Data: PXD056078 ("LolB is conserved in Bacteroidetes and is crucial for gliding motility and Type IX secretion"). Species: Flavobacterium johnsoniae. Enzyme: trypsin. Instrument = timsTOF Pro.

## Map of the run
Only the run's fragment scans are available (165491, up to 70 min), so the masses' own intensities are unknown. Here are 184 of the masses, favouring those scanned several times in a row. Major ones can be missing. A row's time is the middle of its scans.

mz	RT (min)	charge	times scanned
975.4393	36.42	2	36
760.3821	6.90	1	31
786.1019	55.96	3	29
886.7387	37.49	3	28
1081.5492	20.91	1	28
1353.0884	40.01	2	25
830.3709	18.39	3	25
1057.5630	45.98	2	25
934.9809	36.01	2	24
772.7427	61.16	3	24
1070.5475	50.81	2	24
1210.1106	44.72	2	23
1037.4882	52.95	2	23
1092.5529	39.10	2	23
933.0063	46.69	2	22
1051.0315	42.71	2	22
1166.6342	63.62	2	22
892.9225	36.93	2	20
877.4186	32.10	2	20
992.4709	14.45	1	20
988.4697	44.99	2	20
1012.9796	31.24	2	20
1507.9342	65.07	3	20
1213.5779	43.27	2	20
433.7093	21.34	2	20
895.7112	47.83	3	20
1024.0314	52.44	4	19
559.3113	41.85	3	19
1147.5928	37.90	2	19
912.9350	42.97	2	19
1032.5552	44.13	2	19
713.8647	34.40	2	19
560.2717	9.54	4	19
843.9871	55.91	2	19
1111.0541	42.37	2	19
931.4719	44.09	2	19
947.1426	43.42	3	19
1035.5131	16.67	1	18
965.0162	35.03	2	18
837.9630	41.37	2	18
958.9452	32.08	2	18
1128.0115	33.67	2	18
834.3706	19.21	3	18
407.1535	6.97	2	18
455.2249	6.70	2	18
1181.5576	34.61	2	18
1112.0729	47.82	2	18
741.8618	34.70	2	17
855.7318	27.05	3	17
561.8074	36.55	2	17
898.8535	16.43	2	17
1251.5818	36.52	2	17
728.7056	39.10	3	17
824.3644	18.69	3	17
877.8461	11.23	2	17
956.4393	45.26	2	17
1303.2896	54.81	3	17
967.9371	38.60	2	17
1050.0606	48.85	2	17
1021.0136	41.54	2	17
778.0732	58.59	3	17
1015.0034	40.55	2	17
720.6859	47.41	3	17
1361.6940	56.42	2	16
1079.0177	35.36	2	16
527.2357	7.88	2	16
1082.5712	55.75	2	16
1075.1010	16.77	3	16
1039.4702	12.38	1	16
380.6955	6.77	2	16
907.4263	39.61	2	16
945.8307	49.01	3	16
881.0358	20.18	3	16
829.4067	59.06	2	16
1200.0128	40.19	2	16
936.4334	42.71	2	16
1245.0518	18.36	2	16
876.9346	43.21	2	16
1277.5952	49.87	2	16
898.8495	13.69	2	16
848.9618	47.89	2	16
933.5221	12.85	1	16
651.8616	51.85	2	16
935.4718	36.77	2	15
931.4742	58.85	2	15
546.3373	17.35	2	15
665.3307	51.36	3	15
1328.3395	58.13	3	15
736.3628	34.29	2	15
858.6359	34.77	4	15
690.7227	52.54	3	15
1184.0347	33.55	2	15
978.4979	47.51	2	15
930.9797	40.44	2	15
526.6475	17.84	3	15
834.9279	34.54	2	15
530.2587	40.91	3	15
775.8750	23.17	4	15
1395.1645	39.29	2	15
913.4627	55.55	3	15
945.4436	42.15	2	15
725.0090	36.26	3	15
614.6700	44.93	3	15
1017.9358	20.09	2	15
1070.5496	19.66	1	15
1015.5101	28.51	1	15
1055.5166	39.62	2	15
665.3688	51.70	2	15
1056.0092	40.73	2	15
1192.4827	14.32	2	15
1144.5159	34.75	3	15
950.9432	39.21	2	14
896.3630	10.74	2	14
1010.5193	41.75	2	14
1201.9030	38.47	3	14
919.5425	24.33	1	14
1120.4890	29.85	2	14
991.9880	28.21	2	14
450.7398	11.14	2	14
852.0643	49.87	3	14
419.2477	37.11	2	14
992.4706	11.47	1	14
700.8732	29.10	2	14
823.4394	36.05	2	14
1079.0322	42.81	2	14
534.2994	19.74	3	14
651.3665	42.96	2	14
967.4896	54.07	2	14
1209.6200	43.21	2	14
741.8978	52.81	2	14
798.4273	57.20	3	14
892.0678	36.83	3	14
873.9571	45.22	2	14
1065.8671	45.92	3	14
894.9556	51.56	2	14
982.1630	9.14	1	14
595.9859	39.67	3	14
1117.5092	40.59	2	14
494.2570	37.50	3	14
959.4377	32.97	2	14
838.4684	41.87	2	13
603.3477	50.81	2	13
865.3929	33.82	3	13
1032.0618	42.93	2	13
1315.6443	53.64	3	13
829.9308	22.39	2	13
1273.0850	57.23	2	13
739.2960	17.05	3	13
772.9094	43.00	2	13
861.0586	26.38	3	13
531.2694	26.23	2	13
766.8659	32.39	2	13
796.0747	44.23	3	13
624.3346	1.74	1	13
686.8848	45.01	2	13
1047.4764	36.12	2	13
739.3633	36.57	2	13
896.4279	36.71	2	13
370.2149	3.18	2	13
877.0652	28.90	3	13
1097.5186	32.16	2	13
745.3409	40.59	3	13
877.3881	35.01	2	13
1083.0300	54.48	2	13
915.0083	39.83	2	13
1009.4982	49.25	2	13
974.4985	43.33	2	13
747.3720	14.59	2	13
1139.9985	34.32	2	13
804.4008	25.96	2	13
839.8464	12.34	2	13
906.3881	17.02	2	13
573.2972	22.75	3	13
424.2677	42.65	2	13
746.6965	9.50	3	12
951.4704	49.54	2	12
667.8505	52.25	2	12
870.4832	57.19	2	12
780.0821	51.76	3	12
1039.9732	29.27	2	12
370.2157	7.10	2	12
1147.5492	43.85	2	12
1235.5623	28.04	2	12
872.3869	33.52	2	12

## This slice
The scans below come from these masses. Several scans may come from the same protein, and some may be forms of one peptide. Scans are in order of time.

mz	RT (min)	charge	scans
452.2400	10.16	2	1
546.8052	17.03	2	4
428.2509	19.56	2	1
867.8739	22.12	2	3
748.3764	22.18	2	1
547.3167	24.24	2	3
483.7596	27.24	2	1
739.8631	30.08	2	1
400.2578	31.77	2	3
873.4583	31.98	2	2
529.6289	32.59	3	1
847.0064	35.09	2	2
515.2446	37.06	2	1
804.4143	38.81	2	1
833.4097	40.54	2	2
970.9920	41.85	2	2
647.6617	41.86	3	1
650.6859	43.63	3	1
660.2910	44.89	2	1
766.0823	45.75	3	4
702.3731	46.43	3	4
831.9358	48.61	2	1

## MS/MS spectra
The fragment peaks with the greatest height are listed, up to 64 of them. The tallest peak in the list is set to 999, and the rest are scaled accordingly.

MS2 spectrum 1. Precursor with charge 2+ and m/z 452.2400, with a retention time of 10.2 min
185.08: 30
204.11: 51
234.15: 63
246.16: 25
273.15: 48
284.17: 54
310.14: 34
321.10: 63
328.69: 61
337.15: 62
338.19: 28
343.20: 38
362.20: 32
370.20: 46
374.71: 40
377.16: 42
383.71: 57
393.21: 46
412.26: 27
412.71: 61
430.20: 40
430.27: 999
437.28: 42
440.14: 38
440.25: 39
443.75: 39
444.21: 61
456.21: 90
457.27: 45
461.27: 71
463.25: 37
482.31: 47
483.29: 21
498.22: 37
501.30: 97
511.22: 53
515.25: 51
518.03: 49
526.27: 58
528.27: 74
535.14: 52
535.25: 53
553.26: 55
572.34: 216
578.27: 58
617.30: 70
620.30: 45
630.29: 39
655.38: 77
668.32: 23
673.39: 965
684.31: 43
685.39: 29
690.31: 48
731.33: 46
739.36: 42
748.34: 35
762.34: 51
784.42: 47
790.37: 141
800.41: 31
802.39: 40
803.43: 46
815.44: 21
Peptide matches: {"TETAAPVSK": "99%"}
Protein: Peptidoglycan-binding LysM (Fjoh_2379, A5FHB6)
Annotated peaks:
234.15  y2
412.26  y4-H2O
430.27  y4
456.21  b5-H2O
483.29  y5-H2O
501.30  y5
553.26  b6-H2O
572.34  y6
655.38  y7-H2O
673.39  y7
739.36  b8-H2O
784.42  y8-H2O

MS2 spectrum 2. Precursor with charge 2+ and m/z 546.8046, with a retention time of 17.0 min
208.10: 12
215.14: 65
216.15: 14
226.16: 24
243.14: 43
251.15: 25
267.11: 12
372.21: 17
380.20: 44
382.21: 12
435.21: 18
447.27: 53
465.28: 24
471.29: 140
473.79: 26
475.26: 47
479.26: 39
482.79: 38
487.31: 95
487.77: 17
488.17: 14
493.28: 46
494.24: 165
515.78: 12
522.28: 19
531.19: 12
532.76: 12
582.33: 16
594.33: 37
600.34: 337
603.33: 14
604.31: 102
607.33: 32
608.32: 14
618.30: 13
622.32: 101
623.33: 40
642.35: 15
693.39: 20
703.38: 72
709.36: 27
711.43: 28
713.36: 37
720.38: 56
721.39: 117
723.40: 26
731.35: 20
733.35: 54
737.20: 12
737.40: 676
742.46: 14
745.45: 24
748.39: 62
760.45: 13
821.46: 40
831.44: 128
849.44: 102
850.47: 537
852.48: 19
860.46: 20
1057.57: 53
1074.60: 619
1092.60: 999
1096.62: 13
Peptide matches: {"EIIHEVQPK": "99%"}
Protein: Peptidoglycan-binding LysM (Fjoh_2379, A5FHB6)
Annotated peaks:
215.14  a2
226.16  y2-H2O
251.15  int IH
267.11  int HE
380.20  int IHE
465.28  a4
471.29  y4
475.26  b4-H2O
479.26  int IHEV
493.28  b4
494.24  int HEVQ
582.33  y5-H2O
594.33  a5
600.34  y5
604.31  b5-H2O
622.32  b5
693.39  a6
703.38  b6-H2O
721.39  b6
737.40  y6
821.46  a7
831.44  b7-H2O
849.44  b7
850.47  y7
1092.60  p

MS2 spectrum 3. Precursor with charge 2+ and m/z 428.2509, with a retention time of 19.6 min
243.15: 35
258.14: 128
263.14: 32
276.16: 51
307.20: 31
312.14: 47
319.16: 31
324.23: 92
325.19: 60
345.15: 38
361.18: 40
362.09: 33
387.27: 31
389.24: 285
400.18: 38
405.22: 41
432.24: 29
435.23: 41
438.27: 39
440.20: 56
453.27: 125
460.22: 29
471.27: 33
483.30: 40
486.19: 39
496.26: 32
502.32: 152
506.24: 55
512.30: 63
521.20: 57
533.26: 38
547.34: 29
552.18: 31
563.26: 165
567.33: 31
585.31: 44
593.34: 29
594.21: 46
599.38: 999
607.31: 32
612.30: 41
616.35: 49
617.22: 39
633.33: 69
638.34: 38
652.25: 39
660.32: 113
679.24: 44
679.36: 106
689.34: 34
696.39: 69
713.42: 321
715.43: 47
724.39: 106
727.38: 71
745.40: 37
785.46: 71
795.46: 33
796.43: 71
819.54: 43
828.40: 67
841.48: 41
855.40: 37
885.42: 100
Peptide matches: {"AANPILEK": "99%"}
Protein: Peptidoglycan-binding LysM (Fjoh_2379, A5FHB6)
Annotated peaks:
258.14  y2-H2O
276.16  y2
324.23  int PIL
389.24  y3
438.27  int NPIL
453.27  int PILE
502.32  y4
599.38  y5
696.39  y6-NH3
713.42  y6

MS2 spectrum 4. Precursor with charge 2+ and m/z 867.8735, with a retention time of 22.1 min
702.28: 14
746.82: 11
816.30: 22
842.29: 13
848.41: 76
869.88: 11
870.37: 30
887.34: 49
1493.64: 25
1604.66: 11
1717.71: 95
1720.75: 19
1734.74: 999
Peptide matches: none found

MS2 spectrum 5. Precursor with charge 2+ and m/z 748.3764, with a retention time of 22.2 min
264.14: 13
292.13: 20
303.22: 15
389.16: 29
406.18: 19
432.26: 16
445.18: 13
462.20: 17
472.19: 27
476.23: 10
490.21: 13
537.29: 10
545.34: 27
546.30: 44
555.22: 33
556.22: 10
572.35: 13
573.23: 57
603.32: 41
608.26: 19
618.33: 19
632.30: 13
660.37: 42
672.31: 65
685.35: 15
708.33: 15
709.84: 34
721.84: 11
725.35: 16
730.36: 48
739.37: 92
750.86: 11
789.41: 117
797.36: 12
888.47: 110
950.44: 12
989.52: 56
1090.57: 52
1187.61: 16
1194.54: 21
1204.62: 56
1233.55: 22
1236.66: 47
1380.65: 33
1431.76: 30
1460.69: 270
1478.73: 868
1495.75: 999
Peptide matches: {"QYNTTVEDLEKR": "99%"}
Protein: Peptidoglycan-binding LysM (Fjoh_2379, A5FHB6)
Annotated peaks:
292.13  b2
303.22  y2
406.18  b3
432.26  y3
545.34  y4
608.26  b5
660.37  y5
739.37  p-H2O++
789.41  y6
888.47  y7
989.52  y8
1090.57  y9
1187.61  y10-NH3
1204.62  y10

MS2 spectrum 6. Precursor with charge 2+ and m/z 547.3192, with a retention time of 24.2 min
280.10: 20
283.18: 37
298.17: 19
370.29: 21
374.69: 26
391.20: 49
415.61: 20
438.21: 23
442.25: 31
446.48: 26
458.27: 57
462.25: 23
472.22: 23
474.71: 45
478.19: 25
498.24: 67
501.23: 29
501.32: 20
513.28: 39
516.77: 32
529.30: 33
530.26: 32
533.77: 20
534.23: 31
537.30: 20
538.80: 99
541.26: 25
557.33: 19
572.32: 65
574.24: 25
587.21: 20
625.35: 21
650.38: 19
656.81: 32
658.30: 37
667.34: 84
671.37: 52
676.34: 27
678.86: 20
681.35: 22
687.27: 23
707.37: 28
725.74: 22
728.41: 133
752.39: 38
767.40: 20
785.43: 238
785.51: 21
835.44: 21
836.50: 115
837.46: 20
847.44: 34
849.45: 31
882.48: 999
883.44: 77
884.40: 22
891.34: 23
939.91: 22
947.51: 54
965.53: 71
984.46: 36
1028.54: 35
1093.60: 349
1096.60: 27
Peptide matches: {"KESVINYIK": "90%"}
Protein: Peptidoglycan-binding LysM (Fjoh_2379, A5FHB6)
Annotated peaks:
537.30  y4
538.80  p-NH3++
557.33  b5
650.38  y5
671.37  b6
836.50  y7
947.51  b8
965.53  y8
Further peaks fit a co-eluting peptide: VIPGGVNSPVR, 2+, precursor 547.82. Ions: y4 458.27, y5 572.32, y7 728.41, y8 785.43, y9 882.48

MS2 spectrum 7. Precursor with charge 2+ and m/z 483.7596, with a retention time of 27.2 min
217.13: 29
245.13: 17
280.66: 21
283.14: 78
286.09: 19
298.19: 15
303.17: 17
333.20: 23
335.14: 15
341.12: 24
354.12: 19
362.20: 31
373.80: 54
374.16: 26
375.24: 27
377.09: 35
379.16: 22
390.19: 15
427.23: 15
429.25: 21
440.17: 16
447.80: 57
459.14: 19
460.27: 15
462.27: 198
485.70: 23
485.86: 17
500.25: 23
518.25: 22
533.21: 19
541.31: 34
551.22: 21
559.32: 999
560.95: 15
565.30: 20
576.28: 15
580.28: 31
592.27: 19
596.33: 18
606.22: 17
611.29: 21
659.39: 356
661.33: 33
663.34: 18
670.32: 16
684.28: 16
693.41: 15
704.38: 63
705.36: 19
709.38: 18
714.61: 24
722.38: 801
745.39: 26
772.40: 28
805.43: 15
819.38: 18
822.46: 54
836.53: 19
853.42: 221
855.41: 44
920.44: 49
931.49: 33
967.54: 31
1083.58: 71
Peptide matches: {"LMYPSVTR": "99%"}
Protein: Peptidoglycan-binding LysM (Fjoh_2379, A5FHB6)
Annotated peaks:
217.13  a2
245.13  b2
375.24  y3
390.19  b3-H2O
462.27  y4
541.31  y5-H2O
559.32  y5
704.38  y6-H2O
705.36  y6-NH3
722.38  y6
853.42  y7

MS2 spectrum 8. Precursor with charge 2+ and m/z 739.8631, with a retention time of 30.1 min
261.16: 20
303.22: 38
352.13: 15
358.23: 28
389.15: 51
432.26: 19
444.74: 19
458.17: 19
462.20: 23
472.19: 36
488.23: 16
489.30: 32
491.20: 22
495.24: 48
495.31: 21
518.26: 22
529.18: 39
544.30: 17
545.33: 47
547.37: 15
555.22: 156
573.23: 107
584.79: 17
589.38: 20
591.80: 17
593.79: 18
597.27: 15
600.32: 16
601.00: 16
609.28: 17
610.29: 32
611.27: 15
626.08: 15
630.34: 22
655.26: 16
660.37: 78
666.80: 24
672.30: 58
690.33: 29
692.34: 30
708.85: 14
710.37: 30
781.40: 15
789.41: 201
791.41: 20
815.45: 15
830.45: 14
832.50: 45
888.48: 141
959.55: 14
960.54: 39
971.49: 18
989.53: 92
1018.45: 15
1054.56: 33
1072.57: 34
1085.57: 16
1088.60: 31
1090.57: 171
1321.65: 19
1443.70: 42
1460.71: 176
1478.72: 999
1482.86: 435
Relative to scan 5, this peptide measures about 17.03 Da lighter. Shared peaks include that scan's y2, y3, y5, y6, y7, y8 and y9. Moved by the same mass: scan 5's b3 to 389.15.
Peptide matches: {"(-17.03)-QYNTTVEDLEKR": "99%"}
Protein: Peptidoglycan-binding LysM (Fjoh_2379, A5FHB6)
Annotated peaks:
303.22  y2
389.15  b3
432.26  y3
444.74  y7++
573.23  b5-H2O
660.37  y5
672.30  b6-H2O
789.41  y6
888.48  y7
989.53  y8
1072.57  y9-H2O
1090.57  y9
1478.72  p

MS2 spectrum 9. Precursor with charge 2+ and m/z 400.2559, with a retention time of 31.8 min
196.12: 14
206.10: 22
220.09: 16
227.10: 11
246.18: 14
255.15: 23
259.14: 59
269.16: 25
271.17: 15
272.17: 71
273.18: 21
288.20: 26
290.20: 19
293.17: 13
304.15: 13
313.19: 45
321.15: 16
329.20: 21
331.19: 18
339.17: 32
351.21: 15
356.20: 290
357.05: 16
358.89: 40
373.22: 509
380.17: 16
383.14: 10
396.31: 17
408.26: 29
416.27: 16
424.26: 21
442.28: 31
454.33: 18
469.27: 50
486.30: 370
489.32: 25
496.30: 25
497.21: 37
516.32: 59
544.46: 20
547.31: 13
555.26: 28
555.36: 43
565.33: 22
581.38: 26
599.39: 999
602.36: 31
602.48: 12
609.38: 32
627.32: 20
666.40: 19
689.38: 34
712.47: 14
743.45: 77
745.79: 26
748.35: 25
Peptide matches: {"SLLLPTR": "98%"}
Protein: Peptidoglycan-binding LysM (Fjoh_2379, A5FHB6)
Annotated peaks:
259.14  y2-NH3
356.20  y3-NH3
373.22  y3
469.27  y4-NH3
486.30  y4
581.38  y5-H2O
599.39  y5
712.47  y6

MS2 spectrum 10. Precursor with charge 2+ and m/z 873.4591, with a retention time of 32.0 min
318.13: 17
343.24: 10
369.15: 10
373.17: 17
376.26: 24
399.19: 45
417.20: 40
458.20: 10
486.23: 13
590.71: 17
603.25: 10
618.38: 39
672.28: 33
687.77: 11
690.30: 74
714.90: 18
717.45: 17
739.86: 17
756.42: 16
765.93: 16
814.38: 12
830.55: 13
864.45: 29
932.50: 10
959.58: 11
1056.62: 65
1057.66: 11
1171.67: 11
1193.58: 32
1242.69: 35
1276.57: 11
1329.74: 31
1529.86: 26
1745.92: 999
Peptide matches: {"SETVSADPEIVELTKK": "99%"}
Protein: Peptidoglycan-binding LysM (Fjoh_2379, A5FHB6)
Annotated peaks:
318.13  b3
373.17  int VSAD
376.26  y3
399.19  b4-H2O
417.20  b4
486.23  b5-H2O
618.38  y5
672.28  b7-H2O
690.30  b7
714.90  y13++
717.45  y6
756.42  y14-H2O++
864.45  p-H2O++
959.58  y8
1056.62  y9
1171.67  y10
1242.69  y11
1329.74  y12
1529.86  y14
1745.92  p

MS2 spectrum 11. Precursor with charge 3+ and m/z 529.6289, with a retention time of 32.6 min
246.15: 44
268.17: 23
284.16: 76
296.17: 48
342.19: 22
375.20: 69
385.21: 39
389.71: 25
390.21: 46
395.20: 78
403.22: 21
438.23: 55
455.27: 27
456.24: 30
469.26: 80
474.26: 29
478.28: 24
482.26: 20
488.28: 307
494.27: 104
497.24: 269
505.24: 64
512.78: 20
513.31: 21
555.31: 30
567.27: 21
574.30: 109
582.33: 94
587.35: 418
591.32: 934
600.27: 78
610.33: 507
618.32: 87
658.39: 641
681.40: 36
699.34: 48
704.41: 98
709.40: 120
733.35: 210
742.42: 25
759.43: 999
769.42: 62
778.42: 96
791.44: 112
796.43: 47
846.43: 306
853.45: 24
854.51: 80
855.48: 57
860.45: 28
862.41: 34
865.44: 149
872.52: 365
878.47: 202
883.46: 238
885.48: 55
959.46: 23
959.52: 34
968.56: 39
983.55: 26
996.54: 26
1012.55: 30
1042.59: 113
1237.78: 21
Peptide matches: {"RNPEIVSSLPVGYR": "99%"}
Protein: Peptidoglycan-binding LysM (Fjoh_2379, A5FHB6)
Annotated peaks:
296.17  y5++
389.71  b7-H2O++
390.21  b7-NH3++
395.20  y3
494.27  y4
497.24  b4
574.30  y5-NH3
582.33  a5
591.32  y5
610.33  b5
681.40  a6
704.41  y6
709.40  b6
778.42  b7-H2O
791.44  y7
796.43  b7
860.45  y8-H2O
878.47  y8
883.46  b8
968.56  a9
996.54  b9

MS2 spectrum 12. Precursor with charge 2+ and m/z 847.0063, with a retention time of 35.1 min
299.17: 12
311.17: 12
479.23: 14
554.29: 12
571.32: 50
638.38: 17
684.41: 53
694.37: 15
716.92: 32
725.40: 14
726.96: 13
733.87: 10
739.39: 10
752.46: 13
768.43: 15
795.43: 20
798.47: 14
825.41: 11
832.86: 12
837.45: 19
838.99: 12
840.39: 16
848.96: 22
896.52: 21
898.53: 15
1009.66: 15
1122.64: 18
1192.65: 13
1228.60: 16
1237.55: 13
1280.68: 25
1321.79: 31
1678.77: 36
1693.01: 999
Peptide matches: {"SGVKPNTVLLIPAAANK": "90%"}
Protein: Peptidoglycan-binding LysM (Fjoh_2379, A5FHB6)
Annotated peaks:
554.29  y6-NH3
571.32  y6
684.41  y7
716.92  b15++
896.52  b9
1009.66  y10
1321.79  y13
1693.01  p

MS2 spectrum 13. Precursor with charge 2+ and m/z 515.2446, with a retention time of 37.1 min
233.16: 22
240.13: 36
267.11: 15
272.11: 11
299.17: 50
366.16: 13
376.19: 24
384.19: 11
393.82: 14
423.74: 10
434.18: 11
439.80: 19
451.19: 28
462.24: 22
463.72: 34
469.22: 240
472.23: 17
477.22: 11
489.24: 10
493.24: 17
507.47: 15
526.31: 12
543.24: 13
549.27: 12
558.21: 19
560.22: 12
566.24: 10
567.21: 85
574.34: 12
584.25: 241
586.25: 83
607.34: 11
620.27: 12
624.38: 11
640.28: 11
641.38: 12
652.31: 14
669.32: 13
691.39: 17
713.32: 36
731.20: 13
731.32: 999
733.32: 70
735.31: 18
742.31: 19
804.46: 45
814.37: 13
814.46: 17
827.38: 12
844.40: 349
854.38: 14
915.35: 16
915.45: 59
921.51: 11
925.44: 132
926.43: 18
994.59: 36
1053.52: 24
Peptide matches: {"NAIFDYMR": "99%"}
Protein: Peptidoglycan-binding LysM (Fjoh_2379, A5FHB6)
Annotated peaks:
376.19  int IFD
469.22  y3
566.24  y4-H2O
584.25  y4
731.32  y5
827.38  y6-NH3
844.40  y6
915.45  y7

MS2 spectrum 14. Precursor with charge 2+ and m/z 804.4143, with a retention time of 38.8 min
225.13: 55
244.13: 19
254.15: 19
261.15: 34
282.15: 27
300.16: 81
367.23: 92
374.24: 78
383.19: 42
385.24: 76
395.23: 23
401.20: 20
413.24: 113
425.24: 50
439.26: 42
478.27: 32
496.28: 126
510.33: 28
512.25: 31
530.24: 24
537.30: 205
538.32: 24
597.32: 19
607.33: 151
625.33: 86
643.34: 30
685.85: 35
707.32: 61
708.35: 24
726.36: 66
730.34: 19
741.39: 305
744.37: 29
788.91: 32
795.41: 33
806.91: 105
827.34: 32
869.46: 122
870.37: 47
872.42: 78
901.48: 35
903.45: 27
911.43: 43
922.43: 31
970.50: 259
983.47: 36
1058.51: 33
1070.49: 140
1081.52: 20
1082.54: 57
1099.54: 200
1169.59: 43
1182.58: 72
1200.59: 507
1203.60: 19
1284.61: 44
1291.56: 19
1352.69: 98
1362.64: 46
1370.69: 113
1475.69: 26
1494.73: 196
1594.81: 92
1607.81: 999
Peptide matches: {"LPIDVSIYDSQETK": "90%"}
Protein: Peptidoglycan-binding LysM (Fjoh_2379, A5FHB6)
Annotated peaks:
439.26  b4
538.32  b5
707.32  y6
795.41  p-H2O++
870.37  y7
983.47  y8
1070.49  y9
1169.59  y10
1284.61  y11
1494.73  y13
1607.81  p

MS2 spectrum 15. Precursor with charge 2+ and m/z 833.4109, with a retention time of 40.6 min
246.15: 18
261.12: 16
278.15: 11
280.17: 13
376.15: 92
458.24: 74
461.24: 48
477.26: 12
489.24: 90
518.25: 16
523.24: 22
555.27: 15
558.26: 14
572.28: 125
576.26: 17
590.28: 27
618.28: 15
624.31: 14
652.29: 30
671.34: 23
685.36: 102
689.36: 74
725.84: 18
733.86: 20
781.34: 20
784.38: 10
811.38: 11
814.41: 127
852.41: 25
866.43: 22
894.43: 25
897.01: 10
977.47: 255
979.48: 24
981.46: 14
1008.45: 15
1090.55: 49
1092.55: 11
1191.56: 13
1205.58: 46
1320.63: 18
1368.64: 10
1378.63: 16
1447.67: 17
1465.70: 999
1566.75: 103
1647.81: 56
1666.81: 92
Peptide matches: {"VTPYDIYELNPDAR": "99%"}
Protein: Peptidoglycan-binding LysM (Fjoh_2379, A5FHB6)
Annotated peaks:
246.15  y2
261.12  int PY
280.17  b3-H2O
376.15  int PYD
458.24  y4
461.24  b4
489.24  y8++
558.26  b5-H2O
572.28  y5
576.26  b5
652.29  int PYDIY
671.34  b6-H2O
685.36  y6
689.36  b6
781.34  int PYDIYE
814.41  y7
852.41  b7
977.47  y8
981.46  b8
1090.55  y9
1191.56  b10-NH3
1205.58  y10
1368.64  y11
1447.67  y12-H2O
1465.70  y12
1566.75  y13

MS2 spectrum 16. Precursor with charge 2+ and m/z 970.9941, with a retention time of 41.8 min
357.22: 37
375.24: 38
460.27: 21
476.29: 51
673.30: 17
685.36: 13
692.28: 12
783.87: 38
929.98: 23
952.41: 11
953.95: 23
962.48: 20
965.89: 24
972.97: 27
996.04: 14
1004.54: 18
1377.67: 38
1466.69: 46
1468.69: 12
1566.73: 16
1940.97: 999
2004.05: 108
Peptide matches: {"FKVTPYDIYELNPDAR": "60%"}
Protein: Peptidoglycan-binding LysM (Fjoh_2379, A5FHB6), if the peptide is right
Annotated peaks:
375.24  b3
476.29  b4
685.36  y6
783.87  y13++
962.48  p-NH3++
1566.73  y13
1940.97  p

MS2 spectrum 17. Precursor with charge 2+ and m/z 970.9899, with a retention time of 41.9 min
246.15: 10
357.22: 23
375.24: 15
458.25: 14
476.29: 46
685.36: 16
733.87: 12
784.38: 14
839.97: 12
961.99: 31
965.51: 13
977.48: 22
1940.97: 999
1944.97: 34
Compared with scan 15, this peptide measures about 275.16 Da heavier. Recurring here: scan 15's y2, y6 and y8.
Peptide matches: {"FKVTPYDIYELNPDAR": "90%"}
Protein: Peptidoglycan-binding LysM (Fjoh_2379, A5FHB6)
Annotated peaks:
246.15  y2
375.24  b3
476.29  b4
685.36  y6
733.87  b12-NH3++
961.99  p-H2O++
977.48  y8
1940.97  p

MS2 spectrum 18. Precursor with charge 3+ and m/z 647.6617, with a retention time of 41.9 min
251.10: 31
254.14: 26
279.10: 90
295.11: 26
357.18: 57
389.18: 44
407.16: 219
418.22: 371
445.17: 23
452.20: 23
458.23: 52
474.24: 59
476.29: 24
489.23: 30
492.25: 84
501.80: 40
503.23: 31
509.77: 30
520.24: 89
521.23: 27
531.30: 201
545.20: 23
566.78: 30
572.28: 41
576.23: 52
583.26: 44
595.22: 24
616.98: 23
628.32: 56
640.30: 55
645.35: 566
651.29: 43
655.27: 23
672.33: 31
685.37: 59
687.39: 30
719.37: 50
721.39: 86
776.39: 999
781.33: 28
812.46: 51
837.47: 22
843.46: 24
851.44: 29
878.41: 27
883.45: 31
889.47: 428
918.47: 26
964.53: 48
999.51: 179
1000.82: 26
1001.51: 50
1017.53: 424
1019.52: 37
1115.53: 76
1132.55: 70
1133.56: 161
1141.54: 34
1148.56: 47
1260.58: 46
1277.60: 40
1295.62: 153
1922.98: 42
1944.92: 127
Relative to scan 15, the neutral mass is about 275.16 Da heavier. Shared peaks include that scan's y4, y5, y6 and y8++. Moved by the same mass: that scan's b5 to 851.44 (b7 here), b6 to 964.53 (b8 here).
Peptide matches: {"FKVTPYDIYELNPDAR": "90%"}
Protein: Peptidoglycan-binding LysM (Fjoh_2379, A5FHB6)
Annotated peaks:
458.23  y4
476.29  b4
489.23  y8++
572.28  y5
685.37  y6
719.37  b6-NH3
851.44  b7
964.53  b8
Further peaks fit a co-eluting peptide: YDQLMNLGWR, 2+, precursor 648.31. Ions: b2 279.10, b3 407.16, y3 418.22, b4 520.24, y4 531.30, y5 645.35, y6 776.39, b7 878.41, y8 1017.53

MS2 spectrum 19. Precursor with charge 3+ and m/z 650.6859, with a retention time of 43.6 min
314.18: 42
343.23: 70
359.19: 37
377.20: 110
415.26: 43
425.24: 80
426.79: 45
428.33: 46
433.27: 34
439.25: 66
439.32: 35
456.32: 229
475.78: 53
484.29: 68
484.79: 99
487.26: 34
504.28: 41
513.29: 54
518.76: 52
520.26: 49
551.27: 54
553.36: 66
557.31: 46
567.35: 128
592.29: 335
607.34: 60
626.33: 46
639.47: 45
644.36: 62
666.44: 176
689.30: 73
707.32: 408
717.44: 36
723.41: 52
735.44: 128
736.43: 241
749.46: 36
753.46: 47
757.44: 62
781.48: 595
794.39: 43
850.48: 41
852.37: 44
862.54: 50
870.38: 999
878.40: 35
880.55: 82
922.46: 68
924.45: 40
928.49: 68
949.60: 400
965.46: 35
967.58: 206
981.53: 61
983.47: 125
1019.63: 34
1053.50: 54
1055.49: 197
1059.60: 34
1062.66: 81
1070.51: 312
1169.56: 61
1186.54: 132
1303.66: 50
Relative to scan 14, this peptide measures about 342.22 Da heavier. Recurring here: scan 14's y6, y7, y8 and y9. Moved by the same mass: scan 14's b4 to 781.48 (b7 here), b5 to 880.55 (b8 here).
Peptide matches: {"TLKLPIDVSIYDSQETK": "99%"}
Protein: Peptidoglycan-binding LysM (Fjoh_2379, A5FHB6)
Annotated peaks:
343.23  b3
359.19  y3-H2O
377.20  y3
425.24  int PIDV
428.33  a4
439.25  int LPID
456.32  b4
475.78  b9-NH3++
484.29  b9++
487.26  y4-H2O
553.36  b5
592.29  y5
689.30  y6-H2O
707.32  y6
723.41  b13++
781.48  b7
852.37  y7-H2O
862.54  b8-H2O
870.38  y7
880.55  b8
965.46  y8-H2O
967.58  b9
983.47  y8
1062.66  b10-H2O
1070.51  y9
1169.56  y10

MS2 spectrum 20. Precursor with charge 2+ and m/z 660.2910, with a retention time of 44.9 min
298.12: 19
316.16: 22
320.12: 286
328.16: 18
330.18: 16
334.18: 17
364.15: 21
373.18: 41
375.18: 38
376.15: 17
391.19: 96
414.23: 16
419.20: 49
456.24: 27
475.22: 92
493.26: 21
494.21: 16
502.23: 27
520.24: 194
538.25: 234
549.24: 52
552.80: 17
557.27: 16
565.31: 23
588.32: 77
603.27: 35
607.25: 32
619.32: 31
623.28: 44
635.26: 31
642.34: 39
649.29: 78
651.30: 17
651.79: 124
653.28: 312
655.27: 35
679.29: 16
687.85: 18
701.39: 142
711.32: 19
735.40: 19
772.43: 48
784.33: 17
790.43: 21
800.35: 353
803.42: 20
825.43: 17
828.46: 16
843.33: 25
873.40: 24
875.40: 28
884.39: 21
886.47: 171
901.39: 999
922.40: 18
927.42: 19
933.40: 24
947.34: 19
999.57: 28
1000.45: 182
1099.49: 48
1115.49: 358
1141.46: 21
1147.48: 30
Peptide matches: {"GFDVTFDTMMR": "99%"}
Protein: Peptidoglycan-binding LysM (Fjoh_2379, A5FHB6)
Annotated peaks:
320.12  b3
364.15  int TFD
419.20  b4
502.23  b5-H2O
520.24  b5
538.25  y4
549.24  y9-H2O++
649.29  b6-H2O
653.28  y5
800.35  y6
901.39  y7
1000.45  y8
1115.49  y9
Further peaks fit a co-eluting peptide: SSFINALIGQDR, 2+, precursor 660.85. Ions: y4 475.22, y5 588.32, y6 701.39, y7 772.43, y8 886.47

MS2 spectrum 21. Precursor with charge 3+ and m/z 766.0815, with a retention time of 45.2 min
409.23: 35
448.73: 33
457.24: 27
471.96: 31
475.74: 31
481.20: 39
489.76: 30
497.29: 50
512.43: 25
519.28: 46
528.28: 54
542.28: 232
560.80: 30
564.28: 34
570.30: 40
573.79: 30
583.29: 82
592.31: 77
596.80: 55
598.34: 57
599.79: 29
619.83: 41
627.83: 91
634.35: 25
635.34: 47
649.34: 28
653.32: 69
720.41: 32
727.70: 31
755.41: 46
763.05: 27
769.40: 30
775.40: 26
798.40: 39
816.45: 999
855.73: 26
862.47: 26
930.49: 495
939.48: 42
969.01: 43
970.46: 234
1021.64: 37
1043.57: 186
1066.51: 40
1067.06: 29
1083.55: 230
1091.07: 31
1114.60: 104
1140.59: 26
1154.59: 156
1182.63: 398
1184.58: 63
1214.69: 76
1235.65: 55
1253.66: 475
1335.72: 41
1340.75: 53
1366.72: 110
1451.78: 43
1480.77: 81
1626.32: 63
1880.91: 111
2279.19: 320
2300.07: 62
Peptide matches: {"VFHLTQDELVALNPSLSEGVK": "90%"}
Protein: Peptidoglycan-binding LysM (Fjoh_2379, A5FHB6)
Annotated peaks:
457.24  y9-NH3++
497.29  b4
519.28  y5
542.28  b9++
583.29  b10-NH3++
598.34  b5
816.45  y8
930.49  y9
970.46  b8
1043.57  y10
1066.51  b9-NH3
1067.06  b20-NH3++
1083.55  b9
1114.60  y11
1182.63  b10
1235.65  b11-H2O
1253.66  b11
1366.72  b12
1480.77  b13

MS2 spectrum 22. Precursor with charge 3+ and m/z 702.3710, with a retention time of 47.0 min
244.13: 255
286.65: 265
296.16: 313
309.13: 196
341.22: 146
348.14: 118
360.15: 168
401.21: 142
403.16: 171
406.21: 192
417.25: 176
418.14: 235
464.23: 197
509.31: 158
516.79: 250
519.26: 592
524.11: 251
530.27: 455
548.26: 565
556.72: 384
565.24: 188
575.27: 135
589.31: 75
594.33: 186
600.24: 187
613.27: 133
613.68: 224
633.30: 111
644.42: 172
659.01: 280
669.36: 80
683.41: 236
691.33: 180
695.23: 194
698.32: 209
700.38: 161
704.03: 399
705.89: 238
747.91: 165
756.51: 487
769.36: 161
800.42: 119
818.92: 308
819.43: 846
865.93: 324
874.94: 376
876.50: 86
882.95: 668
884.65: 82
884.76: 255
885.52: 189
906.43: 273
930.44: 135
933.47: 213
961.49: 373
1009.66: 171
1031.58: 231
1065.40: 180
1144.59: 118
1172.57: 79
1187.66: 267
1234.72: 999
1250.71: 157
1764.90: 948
Peptide matches: unidentified

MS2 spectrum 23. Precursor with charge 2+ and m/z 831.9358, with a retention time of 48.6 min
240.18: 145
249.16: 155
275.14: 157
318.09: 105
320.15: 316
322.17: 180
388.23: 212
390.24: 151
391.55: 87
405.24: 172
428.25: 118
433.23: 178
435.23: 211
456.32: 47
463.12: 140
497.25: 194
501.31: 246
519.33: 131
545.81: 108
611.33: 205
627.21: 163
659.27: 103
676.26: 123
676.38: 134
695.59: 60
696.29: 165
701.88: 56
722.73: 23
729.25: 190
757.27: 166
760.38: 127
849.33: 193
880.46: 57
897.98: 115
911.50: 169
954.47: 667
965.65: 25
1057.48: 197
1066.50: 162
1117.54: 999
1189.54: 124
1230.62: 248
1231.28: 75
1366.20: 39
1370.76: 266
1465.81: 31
Peptide matches: {"GVYILYYDSDLTIK": "45%", "GVYILYYDSDLTLK": "45%"}
Protein: Peptidoglycan-binding LysM (Fjoh_2379, A5FHB6)
Annotated peaks (best match):
318.09  int DSD
954.47  y8
1117.54  y9
1189.54  b10
1230.62  y10

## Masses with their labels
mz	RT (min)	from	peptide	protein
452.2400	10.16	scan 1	TETAAPVSK	Peptidoglycan-binding LysM (A5FHB6)
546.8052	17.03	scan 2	EIIHEVQPK	Peptidoglycan-binding LysM (A5FHB6)
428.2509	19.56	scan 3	AANPILEK	Peptidoglycan-binding LysM (A5FHB6)
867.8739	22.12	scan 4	unknown	-
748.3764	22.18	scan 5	QYNTTVEDLEKR	Peptidoglycan-binding LysM (A5FHB6)
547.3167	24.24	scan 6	KESVINYIK	Peptidoglycan-binding LysM (A5FHB6)
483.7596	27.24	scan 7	LMYPSVTR	Peptidoglycan-binding LysM (A5FHB6)
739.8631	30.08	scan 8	(-17.03)-QYNTTVEDLEKR	Peptidoglycan-binding LysM (A5FHB6)
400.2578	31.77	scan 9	SLLLPTR	Peptidoglycan-binding LysM (A5FHB6)
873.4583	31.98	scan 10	SETVSADPEIVELTKK	Peptidoglycan-binding LysM (A5FHB6)
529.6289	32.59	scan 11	RNPEIVSSLPVGYR	Peptidoglycan-binding LysM (A5FHB6)
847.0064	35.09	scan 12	SGVKPNTVLLIPAAANK	Peptidoglycan-binding LysM (A5FHB6)
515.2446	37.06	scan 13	NAIFDYMR	Peptidoglycan-binding LysM (A5FHB6)
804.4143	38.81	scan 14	LPIDVSIYDSQETK	Peptidoglycan-binding LysM (A5FHB6)
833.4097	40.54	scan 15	VTPYDIYELNPDAR	Peptidoglycan-binding LysM (A5FHB6)
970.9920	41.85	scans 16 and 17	FKVTPYDIYELNPDAR	Peptidoglycan-binding LysM (A5FHB6)
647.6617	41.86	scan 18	FKVTPYDIYELNPDAR	Peptidoglycan-binding LysM (A5FHB6)
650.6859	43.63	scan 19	TLKLPIDVSIYDSQETK	Peptidoglycan-binding LysM (A5FHB6)
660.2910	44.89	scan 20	GFDVTFDTMMR	Peptidoglycan-binding LysM (A5FHB6)
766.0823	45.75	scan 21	VFHLTQDELVALNPSLSEGVK	Peptidoglycan-binding LysM (A5FHB6)
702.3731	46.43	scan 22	unknown	-
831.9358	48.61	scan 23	GVYILYYDSDLTIK (I or L uncertain)	Peptidoglycan-binding LysM (A5FHB6)

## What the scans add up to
- Scans 1, 2, 3, 5, 6, 7, 8, 9, 10, 11, 12, 13, 14, 15, 17, 18, 19, 20, 21 and 23: 18 peptides of Peptidoglycan-binding LysM (Fjoh_2379, A5FHB6). These scans cover residues 42-74, 92-100, 119-126, 179-203, 213-221, 253-273, 327-342, 398-414, 484-491, 505-513, 537-543, 599-606, 635-645 and 682-695 of its 698 residues. Scan 16 may belong here too.